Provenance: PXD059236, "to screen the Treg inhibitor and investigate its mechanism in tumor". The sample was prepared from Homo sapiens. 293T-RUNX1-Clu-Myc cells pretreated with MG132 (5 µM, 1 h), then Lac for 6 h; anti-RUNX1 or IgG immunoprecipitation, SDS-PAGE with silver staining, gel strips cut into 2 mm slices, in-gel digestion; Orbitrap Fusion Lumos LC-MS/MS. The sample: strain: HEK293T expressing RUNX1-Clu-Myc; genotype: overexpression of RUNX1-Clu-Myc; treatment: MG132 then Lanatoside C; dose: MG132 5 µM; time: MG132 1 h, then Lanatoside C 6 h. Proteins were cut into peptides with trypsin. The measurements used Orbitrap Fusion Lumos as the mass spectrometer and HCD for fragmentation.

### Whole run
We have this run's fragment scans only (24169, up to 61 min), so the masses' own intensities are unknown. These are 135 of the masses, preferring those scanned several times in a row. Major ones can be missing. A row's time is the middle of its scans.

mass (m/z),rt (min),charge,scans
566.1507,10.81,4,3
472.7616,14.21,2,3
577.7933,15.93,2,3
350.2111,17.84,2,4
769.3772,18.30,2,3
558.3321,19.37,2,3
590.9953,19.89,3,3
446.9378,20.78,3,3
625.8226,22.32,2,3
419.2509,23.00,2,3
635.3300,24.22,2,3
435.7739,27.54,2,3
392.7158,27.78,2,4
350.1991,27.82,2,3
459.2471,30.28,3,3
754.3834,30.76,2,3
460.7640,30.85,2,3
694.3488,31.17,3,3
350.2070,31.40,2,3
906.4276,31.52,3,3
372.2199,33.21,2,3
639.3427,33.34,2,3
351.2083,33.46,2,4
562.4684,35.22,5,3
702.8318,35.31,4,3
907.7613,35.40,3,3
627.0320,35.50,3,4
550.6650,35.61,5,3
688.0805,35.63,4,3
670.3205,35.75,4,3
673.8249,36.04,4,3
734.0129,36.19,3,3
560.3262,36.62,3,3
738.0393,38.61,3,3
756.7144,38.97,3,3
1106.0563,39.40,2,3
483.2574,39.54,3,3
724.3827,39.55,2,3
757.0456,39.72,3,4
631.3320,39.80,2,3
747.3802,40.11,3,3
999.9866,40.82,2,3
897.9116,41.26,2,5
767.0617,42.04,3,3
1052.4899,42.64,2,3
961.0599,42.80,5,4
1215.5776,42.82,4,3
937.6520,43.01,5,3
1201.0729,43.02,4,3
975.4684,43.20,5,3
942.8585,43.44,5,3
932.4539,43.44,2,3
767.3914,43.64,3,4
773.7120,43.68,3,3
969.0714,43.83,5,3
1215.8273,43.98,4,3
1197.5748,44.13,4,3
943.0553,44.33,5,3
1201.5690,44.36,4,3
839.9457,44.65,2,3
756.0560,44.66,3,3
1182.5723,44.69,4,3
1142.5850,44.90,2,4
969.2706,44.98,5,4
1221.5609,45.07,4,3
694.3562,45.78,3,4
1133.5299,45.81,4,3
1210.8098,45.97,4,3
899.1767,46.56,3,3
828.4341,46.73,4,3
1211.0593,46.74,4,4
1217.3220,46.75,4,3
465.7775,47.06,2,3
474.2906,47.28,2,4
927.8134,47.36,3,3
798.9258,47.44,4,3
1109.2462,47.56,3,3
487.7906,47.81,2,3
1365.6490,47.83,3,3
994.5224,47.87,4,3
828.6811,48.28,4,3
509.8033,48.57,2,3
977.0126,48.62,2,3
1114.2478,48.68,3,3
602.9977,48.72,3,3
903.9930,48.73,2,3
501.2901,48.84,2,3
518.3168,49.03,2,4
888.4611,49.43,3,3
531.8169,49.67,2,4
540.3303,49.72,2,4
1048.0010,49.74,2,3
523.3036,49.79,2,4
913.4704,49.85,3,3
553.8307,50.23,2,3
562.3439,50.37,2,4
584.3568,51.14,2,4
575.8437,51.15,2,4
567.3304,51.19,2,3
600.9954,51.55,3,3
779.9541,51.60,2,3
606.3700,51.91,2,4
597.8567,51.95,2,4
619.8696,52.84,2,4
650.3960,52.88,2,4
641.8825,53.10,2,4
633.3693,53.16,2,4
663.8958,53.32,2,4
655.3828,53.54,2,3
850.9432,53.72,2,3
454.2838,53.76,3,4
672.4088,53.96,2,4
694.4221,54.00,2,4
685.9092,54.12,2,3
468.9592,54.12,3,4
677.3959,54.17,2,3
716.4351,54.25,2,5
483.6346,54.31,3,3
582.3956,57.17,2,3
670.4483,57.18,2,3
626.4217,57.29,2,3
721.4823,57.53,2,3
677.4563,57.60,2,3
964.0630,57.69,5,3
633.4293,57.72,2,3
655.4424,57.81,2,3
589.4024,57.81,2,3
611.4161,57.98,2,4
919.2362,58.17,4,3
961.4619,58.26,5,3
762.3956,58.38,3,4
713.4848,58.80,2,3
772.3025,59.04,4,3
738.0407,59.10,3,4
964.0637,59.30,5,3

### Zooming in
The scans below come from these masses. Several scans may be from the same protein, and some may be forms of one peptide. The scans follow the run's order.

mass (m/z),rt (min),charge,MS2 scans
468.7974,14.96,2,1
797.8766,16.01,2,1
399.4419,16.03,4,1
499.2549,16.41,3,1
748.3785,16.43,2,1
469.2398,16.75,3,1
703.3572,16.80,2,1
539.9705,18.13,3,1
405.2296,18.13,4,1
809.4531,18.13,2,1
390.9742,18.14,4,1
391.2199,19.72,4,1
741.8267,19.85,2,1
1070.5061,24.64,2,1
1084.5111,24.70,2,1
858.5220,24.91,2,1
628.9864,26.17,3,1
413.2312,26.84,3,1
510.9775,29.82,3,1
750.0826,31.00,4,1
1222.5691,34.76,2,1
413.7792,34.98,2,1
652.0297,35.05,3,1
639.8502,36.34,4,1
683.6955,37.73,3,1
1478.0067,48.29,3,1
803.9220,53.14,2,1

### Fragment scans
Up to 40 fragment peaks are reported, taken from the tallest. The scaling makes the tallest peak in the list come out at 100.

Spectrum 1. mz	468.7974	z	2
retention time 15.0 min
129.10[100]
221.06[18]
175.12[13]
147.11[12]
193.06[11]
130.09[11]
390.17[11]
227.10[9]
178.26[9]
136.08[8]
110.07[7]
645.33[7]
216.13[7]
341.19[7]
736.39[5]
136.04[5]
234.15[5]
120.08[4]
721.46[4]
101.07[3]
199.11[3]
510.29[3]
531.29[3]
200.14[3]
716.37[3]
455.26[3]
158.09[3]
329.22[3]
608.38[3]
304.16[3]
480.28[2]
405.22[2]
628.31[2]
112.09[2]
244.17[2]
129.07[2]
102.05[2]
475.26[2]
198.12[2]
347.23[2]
Top hit: SKIKSFVK
Certainty: 98%
Source protein: Large ribosomal subunit protein eL27 (RPL27, P61353)
Identified fragments: 120.08 (imm F), 129.10 (y1-H2O), 130.09 (y1-NH3), 147.11 (y1), 198.12 (b2-H2O), 199.11 (b2-NH3), 216.13 (b2), 329.22 (b3), 480.28 (y4), 608.38 (y5), 721.46 (y6)

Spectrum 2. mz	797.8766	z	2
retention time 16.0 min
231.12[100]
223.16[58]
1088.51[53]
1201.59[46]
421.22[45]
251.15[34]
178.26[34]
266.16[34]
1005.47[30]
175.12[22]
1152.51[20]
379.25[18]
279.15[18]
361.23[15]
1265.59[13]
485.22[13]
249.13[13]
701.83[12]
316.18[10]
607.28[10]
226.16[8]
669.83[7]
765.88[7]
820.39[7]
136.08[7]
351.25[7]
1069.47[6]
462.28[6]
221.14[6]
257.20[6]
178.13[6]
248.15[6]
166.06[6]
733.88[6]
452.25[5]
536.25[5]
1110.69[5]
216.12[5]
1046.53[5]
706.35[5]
Top hit: KHIM[Oxidation]GQNVADYM[Oxidation]R
Certainty: 90%
Source protein: Large ribosomal subunit protein uL18 (RPL5, P46777)
Identified fragments: 136.08 (imm Y), 175.12 (y1), 248.15 (b2-H2O), 249.13 (b2-NH3), 266.16 (b2), 351.25 (a3), 361.23 (b3-H2O), 379.25 (b3), 421.22 (y3-CH4SO), 462.28 (b4-CH4SO), 485.22 (y3), 536.25 (y4-CH4SO), 607.28 (y5-CH4SO), 706.35 (y6-CH4SO), 765.88 (precursor-CH4SO(2+)), 820.39 (y7-CH4SO), 1005.47 (y9-CH4SO), 1046.53 (b10-CH4SO), 1069.47 (y9), 1152.51 (y10-CH4SO), 1265.59 (y11-CH4SO)

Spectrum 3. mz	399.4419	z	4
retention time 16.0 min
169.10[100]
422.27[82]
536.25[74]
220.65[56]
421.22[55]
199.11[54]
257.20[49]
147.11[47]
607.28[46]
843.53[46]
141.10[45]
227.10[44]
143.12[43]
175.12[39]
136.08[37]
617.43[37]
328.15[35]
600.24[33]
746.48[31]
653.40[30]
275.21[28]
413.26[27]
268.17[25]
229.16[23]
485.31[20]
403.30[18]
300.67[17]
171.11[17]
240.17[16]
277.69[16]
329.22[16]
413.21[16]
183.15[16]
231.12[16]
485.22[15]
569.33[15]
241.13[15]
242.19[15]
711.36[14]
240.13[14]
Top hit: KHIM[Oxidation]GQNVADYM[Oxidation]R
Certainty: 90%
Source protein: Large ribosomal subunit protein uL18 (RPL5, P46777)
Identified fragments: 136.08 (imm Y), 175.12 (y1), 413.21 (b7(2+)), 421.22 (y3-CH4SO), 485.22 (y3), 536.25 (y4-CH4SO), 600.24 (y4), 607.28 (y5-CH4SO), 711.36 (b6)

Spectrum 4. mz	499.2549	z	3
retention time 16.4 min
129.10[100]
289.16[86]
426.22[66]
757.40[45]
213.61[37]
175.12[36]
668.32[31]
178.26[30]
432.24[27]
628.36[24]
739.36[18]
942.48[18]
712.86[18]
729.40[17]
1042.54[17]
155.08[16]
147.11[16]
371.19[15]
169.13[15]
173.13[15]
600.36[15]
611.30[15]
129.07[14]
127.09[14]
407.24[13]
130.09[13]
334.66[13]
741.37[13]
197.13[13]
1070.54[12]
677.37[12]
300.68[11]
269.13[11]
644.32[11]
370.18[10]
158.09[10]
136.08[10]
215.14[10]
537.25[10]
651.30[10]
Top hit: AGFRPVEAGGQHGGR
Certainty: 99%
Source protein: Protein CASC3 (CASC3, O15234)
Identified fragments: 129.07 (b2), 158.09 (y1-NH3), 169.13 (internal-PV-CO), 175.12 (y1), 197.13 (internal-PV), 213.61 (y4(2+)), 269.13 (y5-NH3(2+)), 289.16 (y3), 334.66 (y7(2+)), 370.18 (y8(2+)), 426.22 (y4), 432.24 (b4), 537.25 (y5-NH3), 600.36 (a6), 611.30 (y6), 628.36 (b6), 651.30 (y7-NH3), 668.32 (y7), 712.86 (y14(2+)), 729.40 (a7), 739.36 (y8), 757.40 (b7), 942.48 (b10), 1042.54 (a11), 1070.54 (b11)

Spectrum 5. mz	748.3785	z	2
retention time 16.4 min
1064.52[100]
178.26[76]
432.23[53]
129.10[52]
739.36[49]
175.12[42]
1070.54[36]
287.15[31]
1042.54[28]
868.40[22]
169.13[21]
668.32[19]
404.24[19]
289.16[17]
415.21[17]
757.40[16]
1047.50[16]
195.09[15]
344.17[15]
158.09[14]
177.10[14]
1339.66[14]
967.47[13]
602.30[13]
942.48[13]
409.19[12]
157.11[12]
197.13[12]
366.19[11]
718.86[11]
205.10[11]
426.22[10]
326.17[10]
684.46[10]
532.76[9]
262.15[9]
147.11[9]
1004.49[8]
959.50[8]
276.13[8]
Same neutral mass as scan 4, in a different charge state and at about the same time. Shared peaks include scan 4's b7, b10, b11, y1, y3, y4, y7 and y8.
Top hit: AGFRPVEAGGQHGGR
Certainty: 99%
Source protein: Protein CASC3 (CASC3, O15234)
Identified fragments: 157.11 (y1-H2O), 158.09 (y1-NH3), 169.13 (internal-PV-CO), 175.12 (y1), 177.10 (internal-GF-CO), 195.09 (internal-HG), 197.13 (internal-PV), 205.10 (internal-GF), 276.13 (b3), 289.16 (y3), 326.17 (internal-PVE), 404.24 (a4), 409.19 (y4-NH3), 415.21 (b4-NH3), 426.22 (y4), 432.23 (b4), 532.76 (y11(2+)), 602.30 (y12-NH3(2+)), 668.32 (y7), 739.36 (y8), 757.40 (b7), 868.40 (y9), 942.48 (b10), 967.47 (y10), 1042.54 (a11), 1047.50 (y11-NH3), 1064.52 (y11), 1070.54 (b11)

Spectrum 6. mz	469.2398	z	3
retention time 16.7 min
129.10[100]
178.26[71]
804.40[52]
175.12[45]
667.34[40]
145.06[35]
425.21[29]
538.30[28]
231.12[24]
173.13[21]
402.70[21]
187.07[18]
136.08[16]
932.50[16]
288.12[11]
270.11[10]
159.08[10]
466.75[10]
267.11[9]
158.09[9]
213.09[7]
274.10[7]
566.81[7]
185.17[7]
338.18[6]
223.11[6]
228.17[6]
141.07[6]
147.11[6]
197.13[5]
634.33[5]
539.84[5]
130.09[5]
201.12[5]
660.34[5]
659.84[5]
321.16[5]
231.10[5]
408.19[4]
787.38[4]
Top hit: SGETVKHEISYR
Certainty: 99%
Source protein: Protein CASC3 (CASC3, O15234)
Identified fragments: 136.08 (imm Y), 145.06 (b2), 158.09 (y1-NH3), 159.08 (internal-GE-CO), 173.13 (internal-TV-CO), 175.12 (y1), 187.07 (internal-GE), 201.12 (internal-TV), 213.09 (internal-ET-H2O), 228.17 (internal-VK), 231.10 (internal-ET), 267.11 (internal-HE), 270.11 (internal-GET-H2O), 274.10 (b3), 288.12 (internal-GET), 321.16 (y2-NH3), 338.18 (y2), 402.70 (y6(2+)), 408.19 (y3-NH3), 425.21 (y3), 466.75 (y7(2+)), 538.30 (y4), 566.81 (y9(2+)), 659.84 (y11(2+)), 660.34 (y11(2+) iso1), 667.34 (y5), 787.38 (y6-NH3), 804.40 (y6), 932.50 (y7)

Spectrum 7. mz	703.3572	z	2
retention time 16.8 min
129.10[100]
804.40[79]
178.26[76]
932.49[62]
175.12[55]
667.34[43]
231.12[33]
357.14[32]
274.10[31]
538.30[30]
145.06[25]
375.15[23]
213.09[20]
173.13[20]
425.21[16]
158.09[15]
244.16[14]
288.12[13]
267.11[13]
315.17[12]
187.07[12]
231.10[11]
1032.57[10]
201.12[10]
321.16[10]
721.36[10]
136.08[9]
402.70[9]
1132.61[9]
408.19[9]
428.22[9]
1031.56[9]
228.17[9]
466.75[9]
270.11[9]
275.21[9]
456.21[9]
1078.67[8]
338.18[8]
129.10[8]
Same neutral mass as scan 6, in a different charge state and at about the same time. Recurring here: that scan's y2, y3, y4, y5, y6, y6(2+), y7 and y7(2+).
Top hit: SGETVKHEISYR
Certainty: 99%
Source protein: Protein CASC3 (CASC3, O15234)
Identified fragments: 136.08 (imm Y), 145.06 (b2), 158.09 (y1-NH3), 173.13 (internal-TV-CO), 175.12 (y1), 187.07 (internal-GE), 201.12 (internal-TV), 213.09 (internal-ET-H2O), 228.17 (internal-VK), 231.10 (internal-ET), 267.11 (internal-HE), 270.11 (internal-GET-H2O), 274.10 (b3), 288.12 (internal-GET), 321.16 (y2-NH3), 338.18 (y2), 357.14 (b4-H2O), 375.15 (b4), 402.70 (y6(2+)), 408.19 (y3-NH3), 425.21 (y3), 456.21 (b5-H2O), 466.75 (y7(2+)), 538.30 (y4), 667.34 (y5), 721.36 (b7-H2O), 804.40 (y6), 932.49 (y7), 1031.56 (y8), 1032.57 (y8 iso1), 1132.61 (y9)

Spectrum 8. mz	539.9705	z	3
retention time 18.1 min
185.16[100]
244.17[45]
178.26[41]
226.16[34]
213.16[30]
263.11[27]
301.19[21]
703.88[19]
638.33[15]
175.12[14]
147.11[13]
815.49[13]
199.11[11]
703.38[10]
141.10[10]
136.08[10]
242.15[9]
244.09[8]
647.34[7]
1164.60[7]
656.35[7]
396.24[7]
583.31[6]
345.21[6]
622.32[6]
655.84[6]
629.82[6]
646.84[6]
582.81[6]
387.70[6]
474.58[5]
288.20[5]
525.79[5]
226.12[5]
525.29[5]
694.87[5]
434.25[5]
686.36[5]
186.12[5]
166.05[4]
Top hit: LVIQDKNK[Carbamidomethyl]YNTPK
Certainty: 40%
Other contenders: LVIQDK[Carbamidomethyl]NKYNTPK (confidence 30%); none of these (confidence 30%)
These differ only in where the modification sits.
Source protein: Large ribosomal subunit protein uL18 (RPL5, P46777), if the peptide is right
Identified fragments for the leading candidate: 136.08 (imm Y), 147.11 (y1), 185.16 (a2), 199.11 (internal-TP), 213.16 (b2), 226.16 (y2-H2O), 242.15 (internal-IQ), 244.09 (internal-QD), 244.17 (y2), 345.21 (y3), 525.29 (y8(2+)), 525.79 (y8(2+) iso1), 582.81 (y9(2+)), 583.31 (y9(2+) iso1), 622.32 (y5), 638.33 (y10-NH3(2+)), 646.84 (y10(2+)), 647.34 (y10(2+) iso1), 703.38 (y11(2+)), 1164.60 (y9)

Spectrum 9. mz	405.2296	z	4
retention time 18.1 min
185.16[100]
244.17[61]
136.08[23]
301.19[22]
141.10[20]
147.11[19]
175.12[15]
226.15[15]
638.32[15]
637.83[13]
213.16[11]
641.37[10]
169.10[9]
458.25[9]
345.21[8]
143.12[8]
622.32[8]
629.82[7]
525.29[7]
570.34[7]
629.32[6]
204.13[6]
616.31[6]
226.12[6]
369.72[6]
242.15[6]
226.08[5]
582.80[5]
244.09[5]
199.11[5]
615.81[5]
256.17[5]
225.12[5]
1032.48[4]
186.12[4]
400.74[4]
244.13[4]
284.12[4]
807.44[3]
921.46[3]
Top hit: LVIQDKNK[Carbamidomethyl]YNTPK
Certainty: 70%
Other contenders: none of these (confidence 30%)
Source protein: Large ribosomal subunit protein uL18 (RPL5, P46777), if the peptide is right
Identified fragments: 136.08 (imm Y), 147.11 (y1), 185.16 (a2), 199.11 (internal-TP), 213.16 (b2), 226.15 (y2-H2O), 242.15 (internal-IQ), 244.09 (internal-QD), 244.13 (internal-DK), 244.17 (y2), 345.21 (y3), 525.29 (y8(2+)), 582.80 (y9(2+)), 622.32 (y5), 637.83 (y10-H2O(2+)), 638.32 (y10-NH3(2+)), 807.44 (y6)

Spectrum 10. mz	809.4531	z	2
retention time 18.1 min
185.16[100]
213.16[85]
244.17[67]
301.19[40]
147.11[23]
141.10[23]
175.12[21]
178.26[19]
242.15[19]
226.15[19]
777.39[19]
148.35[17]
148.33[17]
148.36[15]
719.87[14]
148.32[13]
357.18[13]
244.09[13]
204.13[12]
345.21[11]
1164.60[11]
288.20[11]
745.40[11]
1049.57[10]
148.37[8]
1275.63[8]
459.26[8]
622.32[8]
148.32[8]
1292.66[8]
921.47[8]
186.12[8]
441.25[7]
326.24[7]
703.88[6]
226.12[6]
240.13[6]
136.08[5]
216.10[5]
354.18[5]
Top hit: LVIQDKNK[Carbamidomethyl]YNTPK
Certainty: 65%
Other contenders: LVIQDK[Carbamidomethyl]NKYNTPK (confidence 10%); none of these (confidence 25%)
These differ only in where the modification sits.
Source protein: Large ribosomal subunit protein uL18 (RPL5, P46777), if the peptide is right
Identified fragments for the leading candidate: 136.08 (imm Y), 147.11 (y1), 185.16 (a2), 213.16 (b2), 216.10 (internal-NT), 226.15 (y2-H2O), 242.15 (internal-IQ), 244.09 (internal-QD), 244.17 (y2), 326.24 (b3), 345.21 (y3), 357.18 (internal-IQD), 441.25 (y4-H2O), 459.26 (y4), 622.32 (y5), 1049.57 (y8), 1164.60 (y9), 1275.63 (y10-NH3), 1292.66 (y10)

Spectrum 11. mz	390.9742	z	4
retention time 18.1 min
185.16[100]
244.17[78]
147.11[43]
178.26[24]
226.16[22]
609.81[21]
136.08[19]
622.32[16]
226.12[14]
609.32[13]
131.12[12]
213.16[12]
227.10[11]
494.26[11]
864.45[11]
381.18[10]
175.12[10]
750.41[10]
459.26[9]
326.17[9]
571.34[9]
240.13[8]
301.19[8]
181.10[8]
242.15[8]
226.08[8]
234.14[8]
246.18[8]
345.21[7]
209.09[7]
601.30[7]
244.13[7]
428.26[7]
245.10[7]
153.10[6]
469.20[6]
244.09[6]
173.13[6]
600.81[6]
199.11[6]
Top hit: LVIQDKNKYNTPK
Certainty: 99%
Source protein: Large ribosomal subunit protein uL18 (RPL5, P46777)
Identified fragments: 136.08 (imm Y), 147.11 (y1), 181.10 (internal-TP-H2O), 185.16 (a2), 199.11 (internal-TP), 213.16 (b2), 226.16 (y2-H2O), 242.15 (internal-IQ), 244.09 (internal-QD), 244.13 (internal-DK), 244.17 (y2), 345.21 (y3), 459.26 (y4), 609.32 (y10-H2O(2+)), 609.81 (y10-NH3(2+)), 622.32 (y5), 750.41 (y6), 864.45 (y7)

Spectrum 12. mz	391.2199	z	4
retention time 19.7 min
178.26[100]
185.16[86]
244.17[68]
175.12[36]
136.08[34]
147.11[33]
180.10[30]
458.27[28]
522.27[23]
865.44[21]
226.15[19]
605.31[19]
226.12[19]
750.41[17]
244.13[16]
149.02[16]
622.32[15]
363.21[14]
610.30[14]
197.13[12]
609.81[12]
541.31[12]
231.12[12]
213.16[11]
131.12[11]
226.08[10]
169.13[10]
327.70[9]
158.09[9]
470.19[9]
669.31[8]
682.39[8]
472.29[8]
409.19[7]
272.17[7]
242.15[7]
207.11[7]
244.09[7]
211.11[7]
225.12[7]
Compared with scan 11, this peptide measures about 0.98 Da heavier. Shared peaks include scan 11's b2, y1, y2, y5 and y6. Moved by the same mass: that scan's y7 to 865.44.
Top hit: LVIQDKN[Deamidated]KYNTPK
Certainty: 95%
Source protein: Large ribosomal subunit protein uL18 (RPL5, P46777)
Identified fragments: 136.08 (imm Y), 147.11 (y1), 185.16 (a2), 213.16 (b2), 226.15 (y2-H2O), 244.17 (y2), 609.81 (y10-H2O(2+)), 610.30 (y10-NH3(2+)), 622.32 (y5), 750.41 (y6), 865.44 (y7)

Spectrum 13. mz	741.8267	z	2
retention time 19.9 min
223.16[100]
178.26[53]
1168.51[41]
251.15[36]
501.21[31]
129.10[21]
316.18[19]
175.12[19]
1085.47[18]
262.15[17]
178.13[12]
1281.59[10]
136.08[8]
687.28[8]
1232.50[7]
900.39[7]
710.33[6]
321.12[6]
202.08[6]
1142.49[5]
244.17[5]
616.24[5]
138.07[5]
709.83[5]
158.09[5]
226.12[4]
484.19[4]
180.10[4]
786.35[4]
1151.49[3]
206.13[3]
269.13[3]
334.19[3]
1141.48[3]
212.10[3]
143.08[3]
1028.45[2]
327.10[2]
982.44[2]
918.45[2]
Top hit: HIM[Oxidation]GQNVADYM[Dioxidation]R
Certainty: 90%
Source protein: Large ribosomal subunit protein uL18 (RPL5, P46777)
Identified fragments: 136.08 (imm Y), 158.09 (y1-NH3), 175.12 (y1), 223.16 (a2), 251.15 (b2), 321.12 (y2-NH3), 327.10 (internal-YM[Dioxidation]), 334.19 (b3-CH4SO), 484.19 (y3-NH3), 501.21 (y3), 616.24 (y4), 687.28 (y5), 709.83 (precursor-CH4SO(2+)), 710.33 (precursor-CH4SO(2+) iso1), 786.35 (y6), 900.39 (y7), 918.45 (b9-CH4SO), 982.44 (b9), 1028.45 (y8), 1085.47 (y9), 1168.51 (y10-CH4SO), 1232.50 (y10), 1281.59 (y11-CH4SO)

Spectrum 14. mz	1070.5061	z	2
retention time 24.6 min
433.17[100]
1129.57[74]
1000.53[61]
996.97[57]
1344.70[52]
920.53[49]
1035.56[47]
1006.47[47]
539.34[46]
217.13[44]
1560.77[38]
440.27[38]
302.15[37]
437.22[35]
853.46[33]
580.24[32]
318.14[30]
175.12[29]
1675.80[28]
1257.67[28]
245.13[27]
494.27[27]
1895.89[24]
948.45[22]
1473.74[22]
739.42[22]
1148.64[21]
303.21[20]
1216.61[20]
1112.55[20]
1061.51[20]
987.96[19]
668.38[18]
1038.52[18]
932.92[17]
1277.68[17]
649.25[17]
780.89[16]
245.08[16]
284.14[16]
Top hit: FPGYDSESKEFNAEVHRK
Certainty: 99%
Source protein: Large ribosomal subunit protein uL18 (RPL5, P46777)
Identified fragments: 217.13 (a2), 245.13 (b2), 284.14 (b3-H2O), 302.15 (b3), 303.21 (y2), 318.14 (internal-PGY), 433.17 (internal-PGYD), 440.27 (y3), 539.34 (y4), 580.24 (b5), 668.38 (y5), 739.42 (y6), 780.89 (y13(2+)), 853.46 (y7), 948.45 (y16(2+)), 987.96 (y17-H2O(2+)), 996.97 (y17(2+)), 1000.53 (y8), 1061.51 (precursor-H2O(2+)), 1112.55 (y9-NH3), 1129.57 (y9), 1257.67 (y10), 1344.70 (y11), 1473.74 (y12), 1560.77 (y13), 1675.80 (y14), 1895.89 (y16)

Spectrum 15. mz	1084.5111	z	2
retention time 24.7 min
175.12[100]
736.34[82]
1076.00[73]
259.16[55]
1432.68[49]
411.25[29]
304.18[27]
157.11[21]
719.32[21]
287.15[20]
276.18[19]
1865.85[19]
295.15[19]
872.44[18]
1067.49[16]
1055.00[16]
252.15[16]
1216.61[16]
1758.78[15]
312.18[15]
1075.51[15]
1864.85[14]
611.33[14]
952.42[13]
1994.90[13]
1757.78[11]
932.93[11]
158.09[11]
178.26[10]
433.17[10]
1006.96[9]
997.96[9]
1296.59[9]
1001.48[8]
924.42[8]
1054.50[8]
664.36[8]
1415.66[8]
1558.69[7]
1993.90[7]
Top hit: RFPGYDSESKEFNAEVHR
Certainty: 99%
Source protein: Large ribosomal subunit protein uL18 (RPL5, P46777)
Identified fragments: 157.11 (y1-H2O), 158.09 (y1-NH3), 175.12 (y1), 276.18 (a2), 287.15 (b2-NH3), 295.15 (y2-NH3), 304.18 (b2), 312.18 (y2), 411.25 (y3), 433.17 (internal-PGYD), 611.33 (y5), 719.32 (b6-NH3), 736.34 (b6), 872.44 (y7), 924.42 (y16-NH3(2+)), 932.93 (y16(2+)), 952.42 (b8), 997.96 (y17-NH3(2+)), 1001.48 (y8), 1075.51 (precursor-H2O(2+)), 1076.00 (precursor-NH3(2+)), 1216.61 (y10), 1296.59 (b11), 1415.66 (y12-NH3), 1432.68 (y12), 1757.78 (b15), 1758.78 (b15 iso1), 1864.85 (y16), 1865.85 (y16 iso1), 1993.90 (b17), 1994.90 (y17-NH3)

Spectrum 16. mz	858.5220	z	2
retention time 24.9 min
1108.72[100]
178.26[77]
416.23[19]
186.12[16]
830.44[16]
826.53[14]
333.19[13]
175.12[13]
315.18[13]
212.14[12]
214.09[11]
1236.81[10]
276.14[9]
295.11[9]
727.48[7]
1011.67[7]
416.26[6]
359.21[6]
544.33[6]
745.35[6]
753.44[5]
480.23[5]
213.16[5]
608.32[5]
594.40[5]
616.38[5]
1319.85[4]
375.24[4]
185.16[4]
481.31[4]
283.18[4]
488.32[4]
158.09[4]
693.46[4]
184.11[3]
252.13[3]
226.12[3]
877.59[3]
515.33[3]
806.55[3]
Top hit: GKFM[Oxidation]KPGKVVLVLAGR
Certainty: 99%
Source protein: Large ribosomal subunit protein eL27 (RPL27, P61353)
Identified fragments: 158.09 (y1-NH3), 175.12 (y1), 185.16 (internal-VL-CO), 186.12 (b2), 213.16 (internal-VL), 276.14 (internal-M[Oxidation]K), 283.18 (internal-KPG), 295.11 (internal-FM[Oxidation]), 315.18 (b3-H2O), 333.19 (b3), 416.23 (b4-CH4SO), 416.26 (y4), 480.23 (b4), 481.31 (internal-PGKVV), 515.33 (y5), 544.33 (b5-CH4SO), 594.40 (internal-PGKVVL), 608.32 (b5), 727.48 (y7), 1011.67 (y10), 1108.72 (y11), 1236.81 (y12), 1319.85 (y13-CH4SO)
Likely interfering peptide: ADKDYHFKVDNDENEHQLSLR (3+, m/z 858.40): 375.24 (y3), 488.32 (y4), 616.38 (y5), 753.44 (y6)

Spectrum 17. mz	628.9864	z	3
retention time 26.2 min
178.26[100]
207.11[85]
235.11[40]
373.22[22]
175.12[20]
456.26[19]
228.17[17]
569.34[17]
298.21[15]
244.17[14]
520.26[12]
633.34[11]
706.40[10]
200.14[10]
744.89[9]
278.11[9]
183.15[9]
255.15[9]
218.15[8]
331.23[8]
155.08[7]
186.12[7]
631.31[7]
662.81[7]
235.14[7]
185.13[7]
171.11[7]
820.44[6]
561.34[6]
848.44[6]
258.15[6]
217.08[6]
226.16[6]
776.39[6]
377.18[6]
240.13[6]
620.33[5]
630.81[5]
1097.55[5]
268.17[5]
Top hit: SFVKVYNYNHLM[Oxidation]PTR
Certainty: 99%
Source protein: Large ribosomal subunit protein eL27 (RPL27, P61353)
Identified fragments: 175.12 (y1), 207.11 (a2), 228.17 (internal-VK), 235.11 (b2), 278.11 (internal-YN), 373.22 (y3), 377.18 (internal-VYN), 456.26 (y4-CH4SO), 520.26 (y4), 561.34 (b5), 569.34 (y5-CH4SO), 630.81 (y10-CH4SO(2+)), 631.31 (y10-CH4SO(2+) iso1), 633.34 (y5), 662.81 (y10(2+)), 706.40 (y6-CH4SO), 776.39 (y12(2+)), 820.44 (b7-H2O), 1097.55 (b9-H2O)

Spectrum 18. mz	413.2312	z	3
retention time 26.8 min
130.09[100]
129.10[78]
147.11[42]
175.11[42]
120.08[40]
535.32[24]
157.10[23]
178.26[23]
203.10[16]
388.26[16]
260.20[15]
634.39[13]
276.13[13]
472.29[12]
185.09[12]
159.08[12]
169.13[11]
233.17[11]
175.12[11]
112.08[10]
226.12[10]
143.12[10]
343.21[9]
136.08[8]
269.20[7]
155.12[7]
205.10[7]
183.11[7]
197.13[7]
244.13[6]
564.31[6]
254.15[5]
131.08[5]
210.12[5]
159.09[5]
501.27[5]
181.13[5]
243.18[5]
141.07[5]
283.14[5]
Top hit: TTTGN[Deamidated]KVFGALK
Certainty: 90%
Source protein: Large ribosomal subunit protein uL18 (RPL5, P46777)
Identified fragments: 120.08 (imm F), 129.10 (y1-H2O), 130.09 (y1-NH3), 131.08 (internal-TG-CO), 141.07 (internal-TG-H2O), 147.11 (y1), 159.08 (internal-TG), 175.11 (a2), 185.09 (b2-H2O), 203.10 (b2), 205.10 (internal-FG), 244.13 (internal-N[Deamidated]K), 260.20 (y2), 276.13 (internal-FGA), 388.26 (y4), 535.32 (y5), 634.39 (y6)

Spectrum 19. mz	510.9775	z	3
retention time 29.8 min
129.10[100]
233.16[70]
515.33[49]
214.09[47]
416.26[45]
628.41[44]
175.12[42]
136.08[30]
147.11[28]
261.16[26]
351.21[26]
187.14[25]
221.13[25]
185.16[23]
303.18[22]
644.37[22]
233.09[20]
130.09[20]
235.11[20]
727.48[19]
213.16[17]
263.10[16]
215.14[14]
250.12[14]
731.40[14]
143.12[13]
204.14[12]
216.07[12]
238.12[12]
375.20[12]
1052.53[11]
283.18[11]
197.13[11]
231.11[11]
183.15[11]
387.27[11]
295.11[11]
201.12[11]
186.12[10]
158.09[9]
Compared with scan 16, the neutral mass is about 185.12 Da lighter. The peaks in common include that scan's y1, y4, y5 and y7. Shifted by that mass: scan 16's b4 to 295.11 (b2 here).
Top hit: FM[Oxidation]KPGKVVLVLAGR
Certainty: 99%
Source protein: Large ribosomal subunit protein eL27 (RPL27, P61353)
Identified fragments: 158.09 (y1-NH3), 175.12 (y1), 231.11 (b2-CH4SO), 283.18 (internal-KPG), 295.11 (b2), 303.18 (y3), 416.26 (y4), 515.33 (y5), 628.41 (y6), 727.48 (y7)

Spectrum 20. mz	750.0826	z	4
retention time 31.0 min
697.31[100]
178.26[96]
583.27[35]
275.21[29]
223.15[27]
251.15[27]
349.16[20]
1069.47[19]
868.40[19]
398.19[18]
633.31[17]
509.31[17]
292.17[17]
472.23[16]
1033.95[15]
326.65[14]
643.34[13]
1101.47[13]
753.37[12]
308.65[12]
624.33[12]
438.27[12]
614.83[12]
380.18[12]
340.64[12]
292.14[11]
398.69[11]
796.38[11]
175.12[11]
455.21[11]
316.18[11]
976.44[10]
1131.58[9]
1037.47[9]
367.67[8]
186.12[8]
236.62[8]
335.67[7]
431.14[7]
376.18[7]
Top hit: HIM[Oxidation]GQNVADYMRYLM[Dioxidation]EEDEDAYKK
Certainty: 55%
Other contenders: HIM[Oxidation]GQNVADYM[Dioxidation]RYLMEEDEDAYKK (confidence 30%); none of these (confidence 15%)
These differ only in where the modification sits.
Source protein: Large ribosomal subunit protein uL18 (RPL5, P46777)
Identified fragments for the leading candidate: 223.15 (a2), 251.15 (b2), 275.21 (y2), 292.14 (b5(2+)), 292.17 (internal-YK), 340.64 (b6-NH3(2+)), 349.16 (b6(2+)), 380.18 (b3-H2O), 398.19 (b3), 398.69 (b7(2+)), 431.14 (internal-DEDA), 438.27 (y3), 455.21 (b4), 509.31 (y4), 583.27 (b5), 624.33 (y5), 633.31 (b6-CH4SO), 697.31 (b6), 753.37 (y6), 796.38 (b7), 868.40 (y7), 1101.47 (y17(2+))

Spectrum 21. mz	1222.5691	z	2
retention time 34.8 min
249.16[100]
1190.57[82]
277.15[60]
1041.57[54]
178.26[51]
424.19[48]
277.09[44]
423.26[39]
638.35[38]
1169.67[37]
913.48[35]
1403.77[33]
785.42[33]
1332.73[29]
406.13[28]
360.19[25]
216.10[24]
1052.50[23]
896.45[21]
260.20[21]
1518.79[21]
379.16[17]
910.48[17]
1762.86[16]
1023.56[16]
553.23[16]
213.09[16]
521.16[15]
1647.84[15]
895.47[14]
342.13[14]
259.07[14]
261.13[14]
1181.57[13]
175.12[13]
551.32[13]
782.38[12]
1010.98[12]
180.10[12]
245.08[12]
Top hit: YLM[Oxidation]EEDEDAYKKQFSQYIK
Certainty: 99%
Source protein: Large ribosomal subunit protein uL18 (RPL5, P46777)
Identified fragments: 216.10 (internal-SQ), 245.08 (internal-ED), 249.16 (a2), 259.07 (internal-M[Oxidation]E-H2O), 260.20 (y2), 261.13 (internal-LM[Oxidation]), 277.09 (internal-M[Oxidation]E), 277.15 (b2), 360.19 (b3-CH4SO), 379.16 (internal-SQY), 406.13 (internal-M[Oxidation]EE), 423.26 (y3), 424.19 (b3), 521.16 (internal-M[Oxidation]EED), 551.32 (y4), 553.23 (b4), 638.35 (y5), 785.42 (y6), 895.47 (y7-H2O), 896.45 (y7-NH3), 913.48 (y7), 1010.98 (y16(2+)), 1023.56 (y8-H2O), 1041.57 (y8), 1169.67 (y9), 1190.57 (precursor-CH4SO(2+)), 1332.73 (y10), 1403.77 (y11), 1518.79 (y12), 1647.84 (y13), 1762.86 (y14)

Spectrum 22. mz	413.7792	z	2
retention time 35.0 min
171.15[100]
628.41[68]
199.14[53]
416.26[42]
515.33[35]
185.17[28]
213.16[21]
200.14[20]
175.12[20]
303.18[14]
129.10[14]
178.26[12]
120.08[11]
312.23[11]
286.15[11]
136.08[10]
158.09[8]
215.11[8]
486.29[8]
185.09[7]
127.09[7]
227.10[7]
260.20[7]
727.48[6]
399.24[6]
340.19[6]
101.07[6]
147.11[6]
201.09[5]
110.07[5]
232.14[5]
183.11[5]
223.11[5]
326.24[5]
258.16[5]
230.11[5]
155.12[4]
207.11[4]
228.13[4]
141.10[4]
Against scan 19, this peptide measures about 704.37 Da lighter. Recurring here: scan 19's y1, y3, y4, y5, y6 and y7.
Top hit: VVLVLAGR
Certainty: 99%
Source protein: Large ribosomal subunit protein eL27 (RPL27, P61353)
Identified fragments: 158.09 (y1-NH3), 171.15 (a2), 175.12 (y1), 185.17 (internal-VL-CO), 199.14 (b2), 213.16 (internal-VL), 215.11 (y2-NH3), 232.14 (y2), 286.15 (y3-NH3), 303.18 (y3), 312.23 (b3), 326.24 (internal-LVL), 399.24 (y4-NH3), 416.26 (y4), 515.33 (y5), 628.41 (y6), 727.48 (y7)

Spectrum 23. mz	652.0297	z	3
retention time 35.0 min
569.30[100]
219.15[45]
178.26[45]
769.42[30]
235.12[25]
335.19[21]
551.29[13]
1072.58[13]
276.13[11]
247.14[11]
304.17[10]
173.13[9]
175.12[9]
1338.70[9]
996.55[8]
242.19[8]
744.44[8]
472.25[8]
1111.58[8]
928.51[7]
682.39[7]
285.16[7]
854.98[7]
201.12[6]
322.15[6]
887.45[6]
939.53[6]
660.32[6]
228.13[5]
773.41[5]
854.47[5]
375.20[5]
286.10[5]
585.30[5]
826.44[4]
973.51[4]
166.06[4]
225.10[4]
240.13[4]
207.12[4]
Top hit: VFGALKGAVDGGLSIPHSTK
Certainty: 99%
Source protein: Large ribosomal subunit protein uL18 (RPL5, P46777)
Identified fragments: 173.13 (internal-LS-CO), 201.12 (internal-LS), 207.12 (internal-PH-CO), 219.15 (a2), 225.10 (internal-HS), 228.13 (internal-GAV), 235.12 (internal-PH), 242.19 (internal-LK), 247.14 (b2), 276.13 (internal-FGA), 285.16 (y5(2+)), 304.17 (b3), 322.15 (internal-PHS), 335.19 (y3), 375.20 (b4), 472.25 (y4), 551.29 (y5-H2O), 569.30 (y5), 682.39 (y6), 744.44 (b8), 769.42 (y7), 854.47 (y18(2+)), 854.98 (y18(2+) iso1), 939.53 (y9), 996.55 (y10), 1072.58 (b12), 1111.58 (y11), 1338.70 (y14)

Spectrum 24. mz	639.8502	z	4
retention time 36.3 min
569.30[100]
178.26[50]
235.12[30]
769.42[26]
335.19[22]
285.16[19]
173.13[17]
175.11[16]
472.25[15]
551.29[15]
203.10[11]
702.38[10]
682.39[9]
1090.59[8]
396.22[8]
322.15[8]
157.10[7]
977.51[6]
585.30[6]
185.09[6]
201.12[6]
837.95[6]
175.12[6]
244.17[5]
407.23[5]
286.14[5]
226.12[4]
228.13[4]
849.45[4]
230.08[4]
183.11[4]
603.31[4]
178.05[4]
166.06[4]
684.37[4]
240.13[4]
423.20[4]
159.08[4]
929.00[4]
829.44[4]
Against scan 23, this peptide measures about 602.30 Da heavier. The peaks in common include that scan's y3, y4, y5, y5(2+), y6 and y7. Shifted by that mass: that scan's b2 to 849.45 (b8 here), b4 to 977.51 (b10 here).
Top hit: TTTGNKVFGALKGAVDGGLSIPHSTK
Certainty: 90%
Source protein: Large ribosomal subunit protein uL18 (RPL5, P46777)
Identified fragments: 159.08 (internal-TG), 173.13 (internal-LS-CO), 175.11 (a2), 183.11 (internal-LS-H2O), 185.09 (b2-H2O), 201.12 (internal-LS), 203.10 (b2), 228.13 (y6(3+)), 230.08 (internal-DGG), 235.12 (internal-PH), 285.16 (y5(2+)), 286.14 (b3-H2O), 322.15 (internal-PHS), 335.19 (y3), 423.20 (internal-PHST), 472.25 (y4), 551.29 (y5-H2O), 569.30 (y5), 585.30 (b6-H2O), 603.31 (b6), 682.39 (y6), 684.37 (b7-H2O), 702.38 (b7), 769.42 (y7), 829.44 (b18-NH3(2+)), 837.95 (b18(2+)), 849.45 (b8), 929.00 (b20-H2O(2+)), 977.51 (b10), 1090.59 (b11)

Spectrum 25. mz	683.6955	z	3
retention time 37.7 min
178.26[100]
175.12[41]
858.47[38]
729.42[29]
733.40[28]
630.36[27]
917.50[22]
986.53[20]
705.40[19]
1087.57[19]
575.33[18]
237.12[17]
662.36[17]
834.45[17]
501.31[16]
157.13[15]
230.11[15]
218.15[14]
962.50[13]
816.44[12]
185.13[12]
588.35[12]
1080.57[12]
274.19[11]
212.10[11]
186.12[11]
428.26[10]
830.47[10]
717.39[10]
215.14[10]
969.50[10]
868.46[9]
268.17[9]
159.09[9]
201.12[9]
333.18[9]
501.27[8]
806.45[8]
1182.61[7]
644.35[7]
Top hit: RTGLFSATQTQEVENLVR
Certainty: 99%
Source protein: ATP-dependent RNA helicase DDX55 (DDX55, Q8NHQ9)
Identified fragments: 175.12 (y1), 212.10 (internal-TQ-H2O), 230.11 (internal-TQ), 274.19 (y2), 428.26 (b4), 501.31 (y4), 575.33 (b5), 630.36 (y5), 644.35 (b6-H2O), 662.36 (b6), 705.40 (a7), 729.42 (y6), 733.40 (b7), 806.45 (a8), 816.44 (b8-H2O), 834.45 (b8), 858.47 (y7), 962.50 (b9), 969.50 (y8-NH3), 986.53 (y8), 1087.57 (y9)

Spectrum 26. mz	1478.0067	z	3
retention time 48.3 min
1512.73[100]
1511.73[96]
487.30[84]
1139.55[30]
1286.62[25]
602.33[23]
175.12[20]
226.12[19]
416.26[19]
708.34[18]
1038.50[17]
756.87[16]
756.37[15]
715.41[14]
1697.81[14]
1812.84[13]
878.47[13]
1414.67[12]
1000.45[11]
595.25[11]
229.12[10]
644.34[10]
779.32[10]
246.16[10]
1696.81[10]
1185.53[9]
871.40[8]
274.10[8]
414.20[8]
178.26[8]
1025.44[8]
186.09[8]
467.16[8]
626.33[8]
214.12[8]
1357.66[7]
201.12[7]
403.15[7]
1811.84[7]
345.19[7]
Top hit: FGM[Oxidation]DKIYEGQVEVTGDEYNVESIDGQPGAFTC[Carbamidomethyl]YLDAGLAR picked at isotope +1
Certainty: 95%
Source protein: Large ribosomal subunit protein uL18 (RPL5, P46777)
Identified fragments: 175.12 (y1), 186.09 (internal-GQ), 201.12 (internal-VT), 214.12 (internal-NV), 226.12 (internal-QP), 229.12 (internal-VE), 246.16 (y2), 274.10 (internal-TGD), 403.15 (internal-TGDE), 414.20 (internal-EGQV), 416.26 (y4), 467.16 (b4), 487.30 (y5), 595.25 (b5), 602.33 (y6), 644.34 (b6-CH4SO), 708.34 (b6), 715.41 (y7), 756.37 (y14(2+)), 756.87 (y14(2+) iso1), 871.40 (b7), 878.47 (y8), 1000.45 (b8), 1038.50 (y9), 1139.55 (y10), 1185.53 (b10), 1286.62 (y11), 1357.66 (y12), 1414.67 (y13), 1511.73 (y14), 1512.73 (y14 iso1), 1696.81 (y16), 1697.81 (y16 iso1), 1811.84 (y17), 1812.84 (y17 iso1)

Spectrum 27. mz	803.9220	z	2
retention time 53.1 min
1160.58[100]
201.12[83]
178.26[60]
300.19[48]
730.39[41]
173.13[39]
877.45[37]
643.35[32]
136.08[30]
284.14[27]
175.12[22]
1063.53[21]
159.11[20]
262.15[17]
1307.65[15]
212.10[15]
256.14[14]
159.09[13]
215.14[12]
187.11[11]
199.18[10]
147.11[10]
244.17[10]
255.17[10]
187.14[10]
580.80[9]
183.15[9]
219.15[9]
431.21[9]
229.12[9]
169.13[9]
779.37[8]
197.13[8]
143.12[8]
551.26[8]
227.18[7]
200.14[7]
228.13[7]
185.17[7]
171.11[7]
Top hit: SLVFPWFSPGGSGLR
Certainty: 99%
Source protein: Twinkle mtDNA helicase (TWNK, Q96RR1)
Identified fragments: 143.12 (internal-GL-CO), 159.09 (imm W), 171.11 (internal-GL), 173.13 (a2), 175.12 (y1), 201.12 (b2), 212.10 (internal-PGG), 256.14 (internal-PW-CO), 284.14 (internal-PW), 300.19 (b3), 431.21 (internal-FPW), 580.80 (y11(2+)), 643.35 (y7), 877.45 (b7), 1063.53 (y10), 1160.58 (y11), 1307.65 (y12)

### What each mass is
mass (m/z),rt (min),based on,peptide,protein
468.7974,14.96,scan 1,SKIKSFVK,RPL27
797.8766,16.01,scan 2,KHIM[Oxidation]GQNVADYM[Oxidation]R,RPL5
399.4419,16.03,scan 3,KHIM[Oxidation]GQNVADYM[Oxidation]R,RPL5
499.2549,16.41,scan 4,AGFRPVEAGGQHGGR,CASC3
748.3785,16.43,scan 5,AGFRPVEAGGQHGGR,CASC3
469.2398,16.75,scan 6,SGETVKHEISYR,CASC3
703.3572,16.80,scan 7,SGETVKHEISYR,CASC3
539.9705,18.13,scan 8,LVIQDKNK[Carbamidomethyl]YNTPK (only a guess),"RPL5, if the peptide is right"
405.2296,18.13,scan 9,LVIQDKNK[Carbamidomethyl]YNTPK (uncertain),"RPL5, if the peptide is right"
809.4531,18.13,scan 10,LVIQDKNK[Carbamidomethyl]YNTPK (uncertain),"RPL5, if the peptide is right"
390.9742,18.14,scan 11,LVIQDKNKYNTPK,RPL5
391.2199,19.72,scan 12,LVIQDKN[Deamidated]KYNTPK,RPL5
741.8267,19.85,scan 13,HIM[Oxidation]GQNVADYM[Dioxidation]R,RPL5
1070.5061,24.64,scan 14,FPGYDSESKEFNAEVHRK,RPL5
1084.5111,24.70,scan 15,RFPGYDSESKEFNAEVHR,RPL5
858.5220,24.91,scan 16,GKFM[Oxidation]KPGKVVLVLAGR,RPL27
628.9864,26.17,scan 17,SFVKVYNYNHLM[Oxidation]PTR,RPL27
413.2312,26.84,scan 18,TTTGN[Deamidated]KVFGALK,RPL5
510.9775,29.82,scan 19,FM[Oxidation]KPGKVVLVLAGR,RPL27
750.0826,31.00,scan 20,HIM[Oxidation]GQNVADYMRYLM[Dioxidation]EEDEDAYKK (site uncertain),RPL5
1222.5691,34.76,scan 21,YLM[Oxidation]EEDEDAYKKQFSQYIK,RPL5
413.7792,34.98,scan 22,VVLVLAGR,RPL27
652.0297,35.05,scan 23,VFGALKGAVDGGLSIPHSTK,RPL5
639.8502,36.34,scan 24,TTTGNKVFGALKGAVDGGLSIPHSTK,RPL5
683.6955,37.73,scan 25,RTGLFSATQTQEVENLVR,DDX55
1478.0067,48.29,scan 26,FGM[Oxidation]DKIYEGQVEVTGDEYNVESIDGQPGAFTC[Carbamidomethyl]YLDAGLAR picked at isotope +1,RPL5
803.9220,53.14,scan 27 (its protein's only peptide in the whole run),SLVFPWFSPGGSGLR,TWNK (rests on one peptide)

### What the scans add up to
- Scans 1, 16, 17, 19 and 22: 5 peptides of Large ribosomal subunit protein eL27 (RPL27, P61353). These scans cover residues 2-17 and 66-84 of its 136 residues.
- Scans 2, 3, 11, 12, 13, 14, 15, 18, 20, 21, 23, 24 and 26: 11 peptides of Large ribosomal subunit protein uL18 (RPL5, P46777). These scans cover residues 36-48 and 113-228 of its 297 residues. Scans 8, 9 and 10 may belong here too.
- Scans 4, 5, 6 and 7: 2 peptides of Protein CASC3 (CASC3, O15234). These scans cover residues 324-350 of its 703 residues.